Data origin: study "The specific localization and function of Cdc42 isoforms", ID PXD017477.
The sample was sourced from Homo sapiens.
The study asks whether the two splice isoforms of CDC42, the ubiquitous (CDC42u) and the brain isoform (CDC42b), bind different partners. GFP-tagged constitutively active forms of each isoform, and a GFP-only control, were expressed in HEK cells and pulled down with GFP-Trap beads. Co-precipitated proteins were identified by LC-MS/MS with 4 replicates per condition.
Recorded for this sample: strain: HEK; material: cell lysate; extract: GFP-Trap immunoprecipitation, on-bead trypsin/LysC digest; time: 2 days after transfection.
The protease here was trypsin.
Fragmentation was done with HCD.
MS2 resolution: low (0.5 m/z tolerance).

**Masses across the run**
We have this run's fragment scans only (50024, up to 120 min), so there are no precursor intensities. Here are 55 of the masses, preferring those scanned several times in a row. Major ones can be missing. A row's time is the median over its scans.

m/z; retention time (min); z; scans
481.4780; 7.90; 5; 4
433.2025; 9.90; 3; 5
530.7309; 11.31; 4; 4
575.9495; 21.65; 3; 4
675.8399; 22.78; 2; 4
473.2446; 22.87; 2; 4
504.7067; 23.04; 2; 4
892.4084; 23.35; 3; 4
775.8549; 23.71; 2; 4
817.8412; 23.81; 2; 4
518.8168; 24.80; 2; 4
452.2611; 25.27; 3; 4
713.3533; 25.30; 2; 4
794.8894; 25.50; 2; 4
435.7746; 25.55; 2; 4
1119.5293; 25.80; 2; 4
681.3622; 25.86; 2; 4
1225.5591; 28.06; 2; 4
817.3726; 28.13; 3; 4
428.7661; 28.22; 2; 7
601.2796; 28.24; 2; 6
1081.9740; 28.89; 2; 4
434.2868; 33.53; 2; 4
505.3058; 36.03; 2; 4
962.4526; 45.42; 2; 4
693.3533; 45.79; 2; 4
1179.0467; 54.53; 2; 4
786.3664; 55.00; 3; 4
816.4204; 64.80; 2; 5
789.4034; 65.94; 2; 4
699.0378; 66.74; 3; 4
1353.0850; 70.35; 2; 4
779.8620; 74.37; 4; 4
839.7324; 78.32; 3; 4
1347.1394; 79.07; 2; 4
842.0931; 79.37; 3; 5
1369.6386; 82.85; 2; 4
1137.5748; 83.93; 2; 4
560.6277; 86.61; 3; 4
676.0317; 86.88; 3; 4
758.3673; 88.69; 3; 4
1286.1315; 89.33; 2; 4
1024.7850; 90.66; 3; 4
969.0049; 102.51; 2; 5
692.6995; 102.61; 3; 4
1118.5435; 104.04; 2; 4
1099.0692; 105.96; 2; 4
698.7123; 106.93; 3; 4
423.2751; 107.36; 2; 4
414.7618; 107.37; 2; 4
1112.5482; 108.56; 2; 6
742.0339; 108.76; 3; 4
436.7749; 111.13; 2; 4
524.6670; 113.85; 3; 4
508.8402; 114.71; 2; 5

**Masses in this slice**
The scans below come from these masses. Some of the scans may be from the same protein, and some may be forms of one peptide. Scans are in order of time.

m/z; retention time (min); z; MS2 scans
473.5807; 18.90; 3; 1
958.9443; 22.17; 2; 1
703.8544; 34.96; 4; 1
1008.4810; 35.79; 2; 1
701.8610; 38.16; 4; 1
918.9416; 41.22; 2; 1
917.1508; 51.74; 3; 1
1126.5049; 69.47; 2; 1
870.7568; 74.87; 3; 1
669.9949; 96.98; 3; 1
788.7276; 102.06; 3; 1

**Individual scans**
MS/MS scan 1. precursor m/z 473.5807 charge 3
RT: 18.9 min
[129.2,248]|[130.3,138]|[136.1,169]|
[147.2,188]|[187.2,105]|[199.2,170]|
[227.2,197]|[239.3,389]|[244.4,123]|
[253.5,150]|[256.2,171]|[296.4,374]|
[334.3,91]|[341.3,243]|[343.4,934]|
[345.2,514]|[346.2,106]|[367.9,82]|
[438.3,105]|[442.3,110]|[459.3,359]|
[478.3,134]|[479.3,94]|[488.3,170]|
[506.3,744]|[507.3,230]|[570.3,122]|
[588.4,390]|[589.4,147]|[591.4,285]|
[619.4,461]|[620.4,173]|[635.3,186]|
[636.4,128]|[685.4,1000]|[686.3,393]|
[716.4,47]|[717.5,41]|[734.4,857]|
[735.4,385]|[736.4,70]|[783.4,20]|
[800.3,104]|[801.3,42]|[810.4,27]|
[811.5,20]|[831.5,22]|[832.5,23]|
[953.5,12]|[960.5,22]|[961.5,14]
What each peak is: 147.2 (y1); 345.2 (y3); 459.3 (y4); 588.4 (y5); 685.4 (y6); 343.4 (y6^2); 800.3 (y7); 256.2 (b2); 506.3 (b4); 619.4 (b5); 734.4 (b6); 367.9 (b6^2); 831.5 (b7); 960.5 (b8); 442.3 (y4-NH3); 570.3 (y5-H2O); 334.3 (y6-H2O^2); 488.3 (b4-H2O); 716.4 (b6-H2O); 478.3 (a4); 591.4 (a5); 136.1 (immonium Y); 507.3 (b4 iso1); 589.4 (y5 iso1); 620.4 (b5 iso1); 686.3 (y6 iso1); 735.4 (b6 iso1); 801.3 (y7 iso1); 961.5 (b8 iso1)
Match: VRYSLDPENPTK 0.99
Protein: Large ribosomal subunit protein uL22 (RPL17, P18621)

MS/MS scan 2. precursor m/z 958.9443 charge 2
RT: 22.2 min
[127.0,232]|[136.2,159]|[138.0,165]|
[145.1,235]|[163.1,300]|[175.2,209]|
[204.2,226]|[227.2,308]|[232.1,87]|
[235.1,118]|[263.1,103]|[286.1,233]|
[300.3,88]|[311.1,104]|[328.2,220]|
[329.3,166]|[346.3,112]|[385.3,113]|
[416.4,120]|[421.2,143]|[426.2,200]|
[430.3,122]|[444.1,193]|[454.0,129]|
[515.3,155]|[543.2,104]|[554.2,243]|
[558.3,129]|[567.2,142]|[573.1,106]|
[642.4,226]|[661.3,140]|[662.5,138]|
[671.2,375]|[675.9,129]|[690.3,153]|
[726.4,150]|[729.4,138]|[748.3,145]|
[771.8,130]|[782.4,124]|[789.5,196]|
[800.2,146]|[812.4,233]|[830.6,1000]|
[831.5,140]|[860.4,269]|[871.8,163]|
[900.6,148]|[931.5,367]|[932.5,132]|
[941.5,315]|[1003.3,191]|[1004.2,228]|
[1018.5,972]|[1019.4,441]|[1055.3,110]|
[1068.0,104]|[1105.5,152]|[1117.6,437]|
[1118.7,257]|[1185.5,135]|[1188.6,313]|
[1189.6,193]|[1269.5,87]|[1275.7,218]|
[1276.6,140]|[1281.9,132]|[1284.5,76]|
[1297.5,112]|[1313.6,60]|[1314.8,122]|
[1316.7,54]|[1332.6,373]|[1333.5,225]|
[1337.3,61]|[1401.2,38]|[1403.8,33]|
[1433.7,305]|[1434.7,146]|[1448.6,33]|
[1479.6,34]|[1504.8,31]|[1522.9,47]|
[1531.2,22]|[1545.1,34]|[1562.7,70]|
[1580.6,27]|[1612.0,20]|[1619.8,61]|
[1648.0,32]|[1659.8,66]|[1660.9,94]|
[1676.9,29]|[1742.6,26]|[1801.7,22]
What each peak is: 175.2 (y1); 430.3 (y4); 558.3 (y5); 661.3 (y6); 860.4 (y8); 931.5 (y9); 1018.5 (y10); 1117.6 (y11); 1188.6 (y12); 1275.7 (y13); 1332.6 (y14); 1433.7 (y15); 1562.7 (y16); 1659.8 (y17); 830.6 (y17^2); 642.4 (b7); 729.4 (b8); 800.2 (b9); 1742.6 (b19); 567.2 (b6-H2O); 932.5 (y9 iso1); 1019.4 (y10 iso1); 1118.7 (y11 iso1); 1189.6 (y12 iso1); 1276.6 (y13 iso1); 1333.5 (y14 iso1); 1434.7 (y15 iso1)
Match: GAEPETGSAVSAAQCQGPTR 0.90
Protein: a variant or close relative of Translation initiation factor eIF2B subunit delta (EIF2B4, Q9UI10)

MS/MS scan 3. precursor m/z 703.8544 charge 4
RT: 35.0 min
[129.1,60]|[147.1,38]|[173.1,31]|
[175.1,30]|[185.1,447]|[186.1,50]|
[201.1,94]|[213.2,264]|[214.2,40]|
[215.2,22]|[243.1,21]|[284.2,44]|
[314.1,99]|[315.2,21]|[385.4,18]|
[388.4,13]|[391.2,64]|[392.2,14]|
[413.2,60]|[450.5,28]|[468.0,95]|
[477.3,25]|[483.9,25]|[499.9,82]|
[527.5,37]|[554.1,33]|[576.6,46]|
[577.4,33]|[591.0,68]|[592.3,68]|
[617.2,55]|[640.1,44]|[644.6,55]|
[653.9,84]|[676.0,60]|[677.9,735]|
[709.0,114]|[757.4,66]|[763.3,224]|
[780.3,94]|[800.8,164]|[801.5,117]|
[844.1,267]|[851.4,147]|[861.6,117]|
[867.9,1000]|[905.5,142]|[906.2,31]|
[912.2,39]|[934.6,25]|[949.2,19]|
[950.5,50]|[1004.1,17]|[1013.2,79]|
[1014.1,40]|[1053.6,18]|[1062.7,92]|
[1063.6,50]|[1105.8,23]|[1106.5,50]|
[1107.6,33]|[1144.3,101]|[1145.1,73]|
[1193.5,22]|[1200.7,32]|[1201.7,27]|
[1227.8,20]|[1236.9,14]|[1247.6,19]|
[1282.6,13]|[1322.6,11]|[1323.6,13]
What each peak is: 147.1 (y1); 391.2 (y3); 934.6 (y8); 468.0 (y8^2); 1106.5 (y10); 912.2 (y17^2); 1013.2 (y19^2); 1062.7 (y20^2); 709.0 (y20^3); 1144.3 (y21^2); 763.3 (y21^3); 1200.7 (y22^2); 800.8 (y22^3); 844.1 (y23^3); 867.9 (y24^3); 905.5 (y25^3); 213.2 (b2); 284.2 (b3); 413.2 (b4); 129.1 (y1-H2O); 861.6 (y24-H2O^3); 185.1 (a2); 392.2 (y3 iso1); 1107.6 (y10 iso1)
Match: VLAELYVSDREGSDATGDGTKEKPFK 0.99
Protein: Asparagine--tRNA ligase, cytoplasmic (NARS1, O43776)

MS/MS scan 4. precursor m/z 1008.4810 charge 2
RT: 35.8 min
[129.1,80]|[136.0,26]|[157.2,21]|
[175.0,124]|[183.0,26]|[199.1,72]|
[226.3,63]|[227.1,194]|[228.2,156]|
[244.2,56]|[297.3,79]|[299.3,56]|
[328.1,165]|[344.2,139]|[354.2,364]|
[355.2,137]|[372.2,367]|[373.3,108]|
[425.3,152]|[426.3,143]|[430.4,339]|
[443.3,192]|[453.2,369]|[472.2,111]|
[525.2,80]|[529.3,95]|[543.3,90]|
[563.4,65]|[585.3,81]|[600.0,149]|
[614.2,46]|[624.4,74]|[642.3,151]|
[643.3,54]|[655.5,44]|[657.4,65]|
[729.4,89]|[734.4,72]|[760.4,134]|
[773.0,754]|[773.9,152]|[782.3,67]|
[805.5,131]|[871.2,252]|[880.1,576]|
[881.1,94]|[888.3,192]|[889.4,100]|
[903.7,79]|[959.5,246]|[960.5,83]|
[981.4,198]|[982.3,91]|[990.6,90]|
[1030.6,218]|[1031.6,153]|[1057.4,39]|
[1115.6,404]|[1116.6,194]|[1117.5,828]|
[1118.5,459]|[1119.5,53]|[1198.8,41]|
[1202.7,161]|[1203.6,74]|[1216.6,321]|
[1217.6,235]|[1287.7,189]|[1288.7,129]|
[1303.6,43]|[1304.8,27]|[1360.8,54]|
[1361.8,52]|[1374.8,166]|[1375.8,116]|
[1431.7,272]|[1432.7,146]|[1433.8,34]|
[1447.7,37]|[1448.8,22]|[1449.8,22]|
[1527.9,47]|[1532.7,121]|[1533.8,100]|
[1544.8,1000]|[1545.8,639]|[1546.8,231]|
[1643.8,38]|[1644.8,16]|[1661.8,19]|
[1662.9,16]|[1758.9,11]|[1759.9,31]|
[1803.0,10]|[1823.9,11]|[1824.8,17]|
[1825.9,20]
What each peak is: 373.3 (y3); 430.4 (y4); 529.3 (y5); 657.4 (y6); 760.4 (y7); 959.5 (y9); 1030.6 (y10); 1117.5 (y11); 1216.6 (y12); 1287.7 (y13); 1374.8 (y14); 1431.7 (y15); 1532.7 (y16); 1661.8 (y17); 1758.9 (y18); 880.1 (y18^2); 129.1 (b2); 355.2 (b4); 585.3 (b6); 642.3 (b7); 729.4 (b8); 1057.4 (b12); 157.2 (y1-H2O); 600.0 (y12-H2O^2); 624.4 (b7-H2O); 782.3 (b9-H2O); 1823.9 (b20-H2O); 1824.8 (b20-NH3); 614.2 (a7); 643.3 (b7 iso1); 960.5 (y9 iso1); 1031.6 (y10 iso1); 1118.5 (y11 iso1); 1217.6 (y12 iso1); 1288.7 (y13 iso1); 1375.8 (y14 iso1); 1432.7 (y15 iso1); 1533.8 (y16 iso1); 1662.9 (y17 iso1); 1825.9 (b20-NH3 iso1)
Match: GAEPETGSAVSAAQCQVGPTR 0.90
Protein: Translation initiation factor eIF2B subunit delta (EIF2B4, Q9UI10)

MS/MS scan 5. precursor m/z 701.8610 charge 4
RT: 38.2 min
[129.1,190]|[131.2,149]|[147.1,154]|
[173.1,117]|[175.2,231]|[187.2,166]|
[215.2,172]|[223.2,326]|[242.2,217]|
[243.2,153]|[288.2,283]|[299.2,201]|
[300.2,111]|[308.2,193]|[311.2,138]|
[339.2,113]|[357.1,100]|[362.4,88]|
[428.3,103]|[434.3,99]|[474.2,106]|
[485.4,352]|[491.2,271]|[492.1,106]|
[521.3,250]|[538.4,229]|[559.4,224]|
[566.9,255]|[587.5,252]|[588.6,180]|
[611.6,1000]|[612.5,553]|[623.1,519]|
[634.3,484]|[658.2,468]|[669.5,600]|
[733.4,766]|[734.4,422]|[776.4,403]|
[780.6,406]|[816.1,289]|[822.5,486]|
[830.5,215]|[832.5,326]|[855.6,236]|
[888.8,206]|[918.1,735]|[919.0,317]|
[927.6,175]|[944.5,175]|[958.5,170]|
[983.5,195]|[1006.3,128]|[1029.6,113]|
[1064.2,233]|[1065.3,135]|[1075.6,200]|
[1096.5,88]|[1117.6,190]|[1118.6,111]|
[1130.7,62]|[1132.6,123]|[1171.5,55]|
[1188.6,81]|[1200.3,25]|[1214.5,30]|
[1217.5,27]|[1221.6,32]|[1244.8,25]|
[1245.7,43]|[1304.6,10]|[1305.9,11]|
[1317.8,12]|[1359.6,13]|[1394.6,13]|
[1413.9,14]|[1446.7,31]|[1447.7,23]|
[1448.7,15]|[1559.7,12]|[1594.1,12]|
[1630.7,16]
What each peak is: 175.2 (y1); 521.3 (y4); 634.3 (y5); 733.4 (y6); 832.5 (y7); 485.4 (y8^2); 1359.6 (y12); 1446.7 (y13); 1559.7 (y14); 816.1 (y15^2); 1064.2 (y19^2); 242.2 (b2); 299.2 (b3); 339.2 (b6^2); 587.5 (b10^2); 918.1 (b17^2); 658.2 (b18^3); 855.6 (b8-H2O); 623.1 (b11^2 or y11^2); 780.6 (y14^2 or b14^2); 734.4 (y6 iso1); 1447.7 (y13 iso1)
Match: LQGLHKPVYHALSDCGDHVVIMNTR as its M+1 isotope 0.90
Protein: Large ribosomal subunit protein uL13m (MRPL13, Q9BYD1)

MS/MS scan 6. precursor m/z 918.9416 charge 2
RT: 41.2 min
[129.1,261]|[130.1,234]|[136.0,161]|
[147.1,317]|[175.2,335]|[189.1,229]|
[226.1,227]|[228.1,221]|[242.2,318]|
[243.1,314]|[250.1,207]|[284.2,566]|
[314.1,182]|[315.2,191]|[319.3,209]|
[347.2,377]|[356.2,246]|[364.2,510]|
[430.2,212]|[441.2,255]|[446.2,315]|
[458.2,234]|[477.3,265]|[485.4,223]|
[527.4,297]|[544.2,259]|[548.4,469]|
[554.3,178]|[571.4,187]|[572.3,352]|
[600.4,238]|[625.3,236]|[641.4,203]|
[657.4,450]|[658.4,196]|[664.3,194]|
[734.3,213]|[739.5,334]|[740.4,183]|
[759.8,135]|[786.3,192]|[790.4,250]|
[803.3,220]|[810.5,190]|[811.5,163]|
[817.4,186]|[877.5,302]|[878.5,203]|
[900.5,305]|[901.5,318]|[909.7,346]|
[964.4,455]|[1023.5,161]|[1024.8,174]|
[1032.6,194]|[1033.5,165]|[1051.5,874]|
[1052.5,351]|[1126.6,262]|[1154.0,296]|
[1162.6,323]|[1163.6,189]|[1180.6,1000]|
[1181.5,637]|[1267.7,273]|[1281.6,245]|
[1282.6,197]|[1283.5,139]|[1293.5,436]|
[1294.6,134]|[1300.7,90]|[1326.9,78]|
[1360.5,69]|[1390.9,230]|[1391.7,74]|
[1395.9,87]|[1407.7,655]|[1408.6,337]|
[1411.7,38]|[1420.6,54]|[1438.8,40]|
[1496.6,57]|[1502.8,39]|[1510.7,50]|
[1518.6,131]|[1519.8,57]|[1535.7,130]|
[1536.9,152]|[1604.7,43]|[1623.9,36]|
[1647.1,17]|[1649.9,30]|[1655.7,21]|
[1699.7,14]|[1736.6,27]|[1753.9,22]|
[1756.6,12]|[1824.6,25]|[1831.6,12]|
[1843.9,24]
What each peak is: 147.1 (y1); 250.1 (y2); 364.2 (y3); 477.3 (y4); 548.4 (y5); 790.4 (y7); 877.5 (y8); 964.4 (y9); 1051.5 (y10); 1180.6 (y11); 1293.5 (y12); 1407.7 (y13); 1535.7 (y14); 189.1 (b2); 430.2 (b4); 544.2 (b5); 657.4 (b6); 786.3 (b7); 1360.5 (b13); 129.1 (y1-H2O); 347.2 (y3-NH3); 1518.6 (y14-NH3); 284.2 (b3-H2O); 527.4 (b5-NH3); 909.7 (p-H2O^2); 658.4 (b6 iso1); 878.5 (y8 iso1); 1052.5 (y10 iso1); 1181.5 (y11 iso1); 1294.6 (y12 iso1); 1408.6 (y13 iso1); 1519.8 (y14-NH3 iso1); 1536.9 (y14 iso1)
Match: STIQNLESSSNQALNCK 0.90
Protein: Intron Large complex component GCFC2 (GCFC2, P16383)

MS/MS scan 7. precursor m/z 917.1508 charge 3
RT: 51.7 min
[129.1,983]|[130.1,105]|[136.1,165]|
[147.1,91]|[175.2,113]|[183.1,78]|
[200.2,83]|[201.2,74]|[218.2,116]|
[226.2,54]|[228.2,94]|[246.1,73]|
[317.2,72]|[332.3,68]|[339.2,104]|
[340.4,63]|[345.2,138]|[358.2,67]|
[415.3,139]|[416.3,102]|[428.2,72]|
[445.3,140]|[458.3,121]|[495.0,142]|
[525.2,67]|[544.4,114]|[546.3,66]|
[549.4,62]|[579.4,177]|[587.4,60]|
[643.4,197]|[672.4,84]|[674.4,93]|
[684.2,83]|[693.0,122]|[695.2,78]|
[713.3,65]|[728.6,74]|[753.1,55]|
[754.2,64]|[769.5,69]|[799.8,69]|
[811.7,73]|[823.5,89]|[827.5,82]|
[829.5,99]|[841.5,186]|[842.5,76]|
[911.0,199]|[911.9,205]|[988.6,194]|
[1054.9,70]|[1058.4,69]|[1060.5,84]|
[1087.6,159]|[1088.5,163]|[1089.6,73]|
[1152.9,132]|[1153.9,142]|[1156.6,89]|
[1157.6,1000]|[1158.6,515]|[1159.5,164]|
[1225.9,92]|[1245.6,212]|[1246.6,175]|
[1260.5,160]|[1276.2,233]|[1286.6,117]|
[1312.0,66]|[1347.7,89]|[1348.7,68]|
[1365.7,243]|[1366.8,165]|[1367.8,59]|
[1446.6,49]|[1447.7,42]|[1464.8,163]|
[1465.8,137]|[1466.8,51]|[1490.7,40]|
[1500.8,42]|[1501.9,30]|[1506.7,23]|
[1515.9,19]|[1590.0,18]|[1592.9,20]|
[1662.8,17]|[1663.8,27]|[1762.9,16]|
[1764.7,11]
What each peak is: 147.1 (y1); 218.2 (y2); 317.2 (y3); 546.3 (y5); 674.4 (y6); 1060.5 (y10); 1157.6 (y11); 579.4 (y11^2); 643.4 (y12^2); 1662.8 (y15); 1054.9 (y19^2); 200.2 (b2); 358.2 (b4); 728.6 (b8); 841.5 (b9); 988.6 (b10); 495.0 (b10^2); 1087.6 (b11); 544.4 (b11^2); 1365.7 (b13); 1464.8 (b14); 1592.9 (b15); 129.1 (y1-H2O); 183.1 (b2-NH3); 823.5 (b9-H2O); 1347.7 (b13-H2O); 445.3 (y4 or b5); 693.0 (y13^2 or b20^3); 1152.9 (y21^2 or b22^2); 136.1 (immonium Y); 842.5 (b9 iso1); 1158.6 (y11 iso1); 1366.8 (b13 iso1); 1465.8 (b14 iso1)
Match: KATGSPVSIFVYDVKPGAEEQTQVAK 0.99
Protein: N-terminal kinase-like protein (SCYL1, Q96KG9)

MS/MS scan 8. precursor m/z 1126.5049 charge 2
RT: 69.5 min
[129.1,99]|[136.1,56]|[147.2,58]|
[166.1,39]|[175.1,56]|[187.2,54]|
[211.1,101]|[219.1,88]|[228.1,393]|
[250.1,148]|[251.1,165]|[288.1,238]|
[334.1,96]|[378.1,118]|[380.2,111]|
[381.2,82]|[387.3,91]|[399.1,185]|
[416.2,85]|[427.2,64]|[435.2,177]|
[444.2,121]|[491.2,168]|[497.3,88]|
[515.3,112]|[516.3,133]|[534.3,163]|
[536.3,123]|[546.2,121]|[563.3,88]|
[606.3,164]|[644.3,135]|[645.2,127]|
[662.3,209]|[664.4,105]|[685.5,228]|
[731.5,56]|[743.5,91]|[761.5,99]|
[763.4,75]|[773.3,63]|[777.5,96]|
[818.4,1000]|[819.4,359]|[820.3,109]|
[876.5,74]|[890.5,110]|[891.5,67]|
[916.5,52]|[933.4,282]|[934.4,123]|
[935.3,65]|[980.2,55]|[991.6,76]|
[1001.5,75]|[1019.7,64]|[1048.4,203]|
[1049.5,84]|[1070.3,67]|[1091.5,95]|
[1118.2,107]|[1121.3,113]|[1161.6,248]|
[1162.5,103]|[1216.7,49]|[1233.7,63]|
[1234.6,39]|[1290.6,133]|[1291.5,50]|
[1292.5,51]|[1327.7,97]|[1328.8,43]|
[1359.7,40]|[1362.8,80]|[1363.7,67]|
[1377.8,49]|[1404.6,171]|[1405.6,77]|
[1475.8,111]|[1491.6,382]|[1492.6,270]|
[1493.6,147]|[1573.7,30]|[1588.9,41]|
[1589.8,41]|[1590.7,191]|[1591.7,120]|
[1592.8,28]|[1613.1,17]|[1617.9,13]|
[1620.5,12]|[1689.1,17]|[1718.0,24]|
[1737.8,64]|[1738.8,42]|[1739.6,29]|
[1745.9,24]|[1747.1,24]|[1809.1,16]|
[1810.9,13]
What each peak is: 147.2 (y1); 250.1 (y2); 378.1 (y3); 491.2 (y4); 606.3 (y5); 818.4 (y7); 933.4 (y8); 1048.4 (y9); 1161.6 (y10); 1290.6 (y11); 1404.6 (y12); 1491.6 (y13); 1590.7 (y14); 1737.8 (y15); 228.1 (b2); 444.2 (b4); 515.3 (b5); 662.3 (b6); 761.5 (b7); 1091.5 (b10); 129.1 (y1-H2O); 916.5 (y8-NH3); 1573.7 (y14-NH3); 211.1 (b2-NH3); 427.2 (b4-NH3); 497.3 (b5-H2O); 644.3 (b6-H2O); 743.5 (b7-H2O); 416.2 (a4); 819.4 (y7 iso1); 934.4 (y8 iso1); 1049.5 (y9 iso1); 1162.5 (y10 iso1); 1291.5 (y11 iso1); 1405.6 (y12 iso1); 1492.6 (y13 iso1); 1591.7 (y14 iso1); 1738.8 (y15 iso1)
Match: VQTDAFVSNELDDPDDLQCK 0.90
Protein: Translation initiation factor eIF2B subunit delta (EIF2B4, Q9UI10)

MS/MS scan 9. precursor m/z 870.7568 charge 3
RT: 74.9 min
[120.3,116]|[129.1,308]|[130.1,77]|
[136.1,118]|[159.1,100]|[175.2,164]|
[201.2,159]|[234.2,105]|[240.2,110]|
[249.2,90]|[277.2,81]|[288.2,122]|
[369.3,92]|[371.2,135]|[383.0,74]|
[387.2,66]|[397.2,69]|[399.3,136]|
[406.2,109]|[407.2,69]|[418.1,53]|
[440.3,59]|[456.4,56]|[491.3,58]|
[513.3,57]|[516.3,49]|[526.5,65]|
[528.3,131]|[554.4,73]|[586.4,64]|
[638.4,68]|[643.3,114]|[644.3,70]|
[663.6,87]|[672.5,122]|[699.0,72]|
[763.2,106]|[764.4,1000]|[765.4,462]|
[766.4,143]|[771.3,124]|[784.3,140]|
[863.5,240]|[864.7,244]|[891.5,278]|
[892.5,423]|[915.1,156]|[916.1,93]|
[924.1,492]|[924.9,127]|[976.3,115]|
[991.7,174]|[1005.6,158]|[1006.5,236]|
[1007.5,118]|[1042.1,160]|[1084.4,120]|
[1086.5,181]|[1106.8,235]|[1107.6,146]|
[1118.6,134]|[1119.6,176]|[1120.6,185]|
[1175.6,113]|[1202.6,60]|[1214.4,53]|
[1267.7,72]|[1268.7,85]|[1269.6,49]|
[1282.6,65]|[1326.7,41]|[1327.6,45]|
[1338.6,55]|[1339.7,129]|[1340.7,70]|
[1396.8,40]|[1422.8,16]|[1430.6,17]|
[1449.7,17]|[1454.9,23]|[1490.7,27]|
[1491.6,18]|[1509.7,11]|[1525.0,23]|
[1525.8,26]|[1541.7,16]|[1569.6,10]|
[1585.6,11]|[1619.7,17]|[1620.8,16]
What each peak is: 554.4 (y4); 764.4 (y6); 863.5 (y7); 991.7 (y8); 1120.6 (y9); 1267.7 (y10); 1396.8 (y11); 699.0 (y11^2); 1525.0 (y12); 763.2 (y12^2); 1042.1 (y16^2); 1106.8 (y17^2); 399.3 (b4); 528.3 (b5); 643.3 (b6); 771.3 (b7); 1086.5 (b9); 672.5 (b11^2); 1490.7 (b12); 1619.7 (b13); 924.1 (b15^2); 915.1 (b15-H2O^2); 1202.6 (b20-H2O^2); 234.2 (a3); 371.2 (a4); 159.1 (immonium W); 765.4 (y6 iso1); 1491.6 (b12 iso1); 1525.8 (y12 iso1); 1620.8 (b13 iso1)
Match: GGFHEDQWEKEFEKVPLFMSR(+14.02) 0.65
Protein: Tetratricopeptide repeat protein 4 (TTC4, O95801), if the peptide is right

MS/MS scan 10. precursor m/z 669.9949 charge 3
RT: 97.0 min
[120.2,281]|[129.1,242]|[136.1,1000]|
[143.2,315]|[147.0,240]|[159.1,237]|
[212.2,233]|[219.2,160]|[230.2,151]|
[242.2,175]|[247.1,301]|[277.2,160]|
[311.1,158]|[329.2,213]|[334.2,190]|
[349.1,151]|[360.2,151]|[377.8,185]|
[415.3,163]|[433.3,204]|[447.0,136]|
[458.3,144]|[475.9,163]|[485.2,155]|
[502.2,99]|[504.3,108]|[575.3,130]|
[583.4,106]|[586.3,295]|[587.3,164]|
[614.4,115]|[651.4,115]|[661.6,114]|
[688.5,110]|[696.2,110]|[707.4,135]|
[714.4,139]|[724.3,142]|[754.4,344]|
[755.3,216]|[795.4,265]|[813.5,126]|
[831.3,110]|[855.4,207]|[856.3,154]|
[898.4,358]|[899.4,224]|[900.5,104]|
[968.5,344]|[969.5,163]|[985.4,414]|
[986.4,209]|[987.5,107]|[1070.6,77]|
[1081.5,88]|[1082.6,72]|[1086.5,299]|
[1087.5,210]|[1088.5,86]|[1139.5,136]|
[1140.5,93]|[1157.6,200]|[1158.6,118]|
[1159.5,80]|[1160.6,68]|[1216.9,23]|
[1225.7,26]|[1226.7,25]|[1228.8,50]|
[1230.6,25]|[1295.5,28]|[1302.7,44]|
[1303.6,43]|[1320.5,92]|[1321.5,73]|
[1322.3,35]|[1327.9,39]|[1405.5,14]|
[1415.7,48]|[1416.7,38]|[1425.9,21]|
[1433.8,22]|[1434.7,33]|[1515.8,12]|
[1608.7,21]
What each peak is: 147.0 (y1); 724.3 (y6); 795.4 (y7); 898.4 (y8); 985.4 (y9); 1086.5 (y10); 1157.6 (y11); 1320.5 (y12); 1433.8 (y13); 143.2 (b2); 230.2 (b3); 329.2 (b4); 575.3 (b6); 688.5 (b7); 129.1 (y1-H2O); 707.4 (y6-NH3); 1139.5 (y11-H2O); 1415.7 (y13-H2O); 212.2 (b3-H2O); 311.1 (b4-H2O); 458.3 (b5-H2O); 968.5 (y18^2 or y9-NH3); 120.2 (immonium F); 136.1 (immonium Y); 899.4 (y8 iso1); 986.4 (y9 iso1); 1087.5 (y10 iso1); 1140.5 (y11-H2O iso1); 1158.6 (y11 iso1); 1321.5 (y12 iso1)
Match: AASVFVLYATSCANNFAMK 0.90
Protein: DNA polymerase epsilon subunit 3 (POLE3, Q9NRF9)

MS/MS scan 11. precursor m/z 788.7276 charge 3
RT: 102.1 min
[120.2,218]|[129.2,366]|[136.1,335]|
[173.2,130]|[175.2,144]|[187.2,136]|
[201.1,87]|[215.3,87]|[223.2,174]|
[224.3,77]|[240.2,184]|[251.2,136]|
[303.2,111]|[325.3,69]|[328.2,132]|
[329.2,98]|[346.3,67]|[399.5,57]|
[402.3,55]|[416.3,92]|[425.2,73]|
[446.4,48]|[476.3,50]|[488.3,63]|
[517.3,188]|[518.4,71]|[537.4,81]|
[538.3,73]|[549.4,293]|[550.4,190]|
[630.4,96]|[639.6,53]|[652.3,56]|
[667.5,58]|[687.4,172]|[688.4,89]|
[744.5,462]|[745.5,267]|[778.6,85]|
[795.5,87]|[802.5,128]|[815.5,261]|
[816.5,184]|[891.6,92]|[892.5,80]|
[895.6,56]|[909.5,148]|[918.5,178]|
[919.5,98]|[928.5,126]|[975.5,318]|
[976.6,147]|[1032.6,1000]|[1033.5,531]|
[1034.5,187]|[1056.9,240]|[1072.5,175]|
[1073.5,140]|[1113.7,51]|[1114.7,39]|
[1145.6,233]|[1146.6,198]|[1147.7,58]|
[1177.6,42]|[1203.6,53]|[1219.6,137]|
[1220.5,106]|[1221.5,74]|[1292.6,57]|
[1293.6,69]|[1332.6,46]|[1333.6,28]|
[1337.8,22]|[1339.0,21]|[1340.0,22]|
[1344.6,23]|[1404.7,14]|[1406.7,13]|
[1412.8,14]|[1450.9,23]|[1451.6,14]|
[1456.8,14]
What each peak is: 175.2 (y1); 303.2 (y3); 416.3 (y4); 517.3 (y5); 630.4 (y6); 687.4 (y7); 744.5 (y8); 815.5 (y9); 918.5 (y10); 975.5 (y11); 488.3 (y11^2); 1032.6 (y12); 1145.6 (y13); 1292.6 (y14); 795.5 (b7); 909.5 (b8); 1072.5 (b9); 1219.6 (b10); 1332.6 (b11); 240.2 (b2-H2O); 120.2 (immonium F); 136.1 (immonium Y); 518.4 (y5 iso1); 688.4 (y7 iso1); 745.5 (y8 iso1); 919.5 (y10 iso1); 976.6 (y11 iso1); 1033.5 (y12 iso1); 1073.5 (b9 iso1); 1146.6 (y13 iso1); 1220.5 (b10 iso1); 1333.6 (b11 iso1)
Match: EKPDDPLNYFLGGCAGGLTLGAR 0.90
Protein: NADH dehydrogenase [ubiquinone] 1 alpha subcomplex subunit 11 (NDUFA11, Q86Y39)

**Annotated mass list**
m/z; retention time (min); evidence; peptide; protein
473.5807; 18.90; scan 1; VRYSLDPENPTK; RPL17
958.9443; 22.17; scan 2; GAEPETGSAVSAAQCQGPTR; a variant or close relative of EIF2B4
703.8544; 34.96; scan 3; VLAELYVSDREGSDATGDGTKEKPFK; NARS1
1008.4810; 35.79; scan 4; GAEPETGSAVSAAQCQVGPTR; EIF2B4
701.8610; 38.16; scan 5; LQGLHKPVYHALSDCGDHVVIMNTR as its M+1 isotope; MRPL13
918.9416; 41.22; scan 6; STIQNLESSSNQALNCK; GCFC2
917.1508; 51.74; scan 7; KATGSPVSIFVYDVKPGAEEQTQVAK; SCYL1
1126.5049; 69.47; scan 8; VQTDAFVSNELDDPDDLQCK; EIF2B4
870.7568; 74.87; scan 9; GGFHEDQWEKEFEKVPLFMSR(+14.02) (uncertain); TTC4, if the peptide is right
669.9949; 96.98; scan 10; AASVFVLYATSCANNFAMK; POLE3
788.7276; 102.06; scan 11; EKPDDPLNYFLGGCAGGLTLGAR; NDUFA11

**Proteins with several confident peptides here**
- Scans 2, 4 and 8: 3 peptides of Translation initiation factor eIF2B subunit delta (EIF2B4, Q9UI10) or of its close relatives.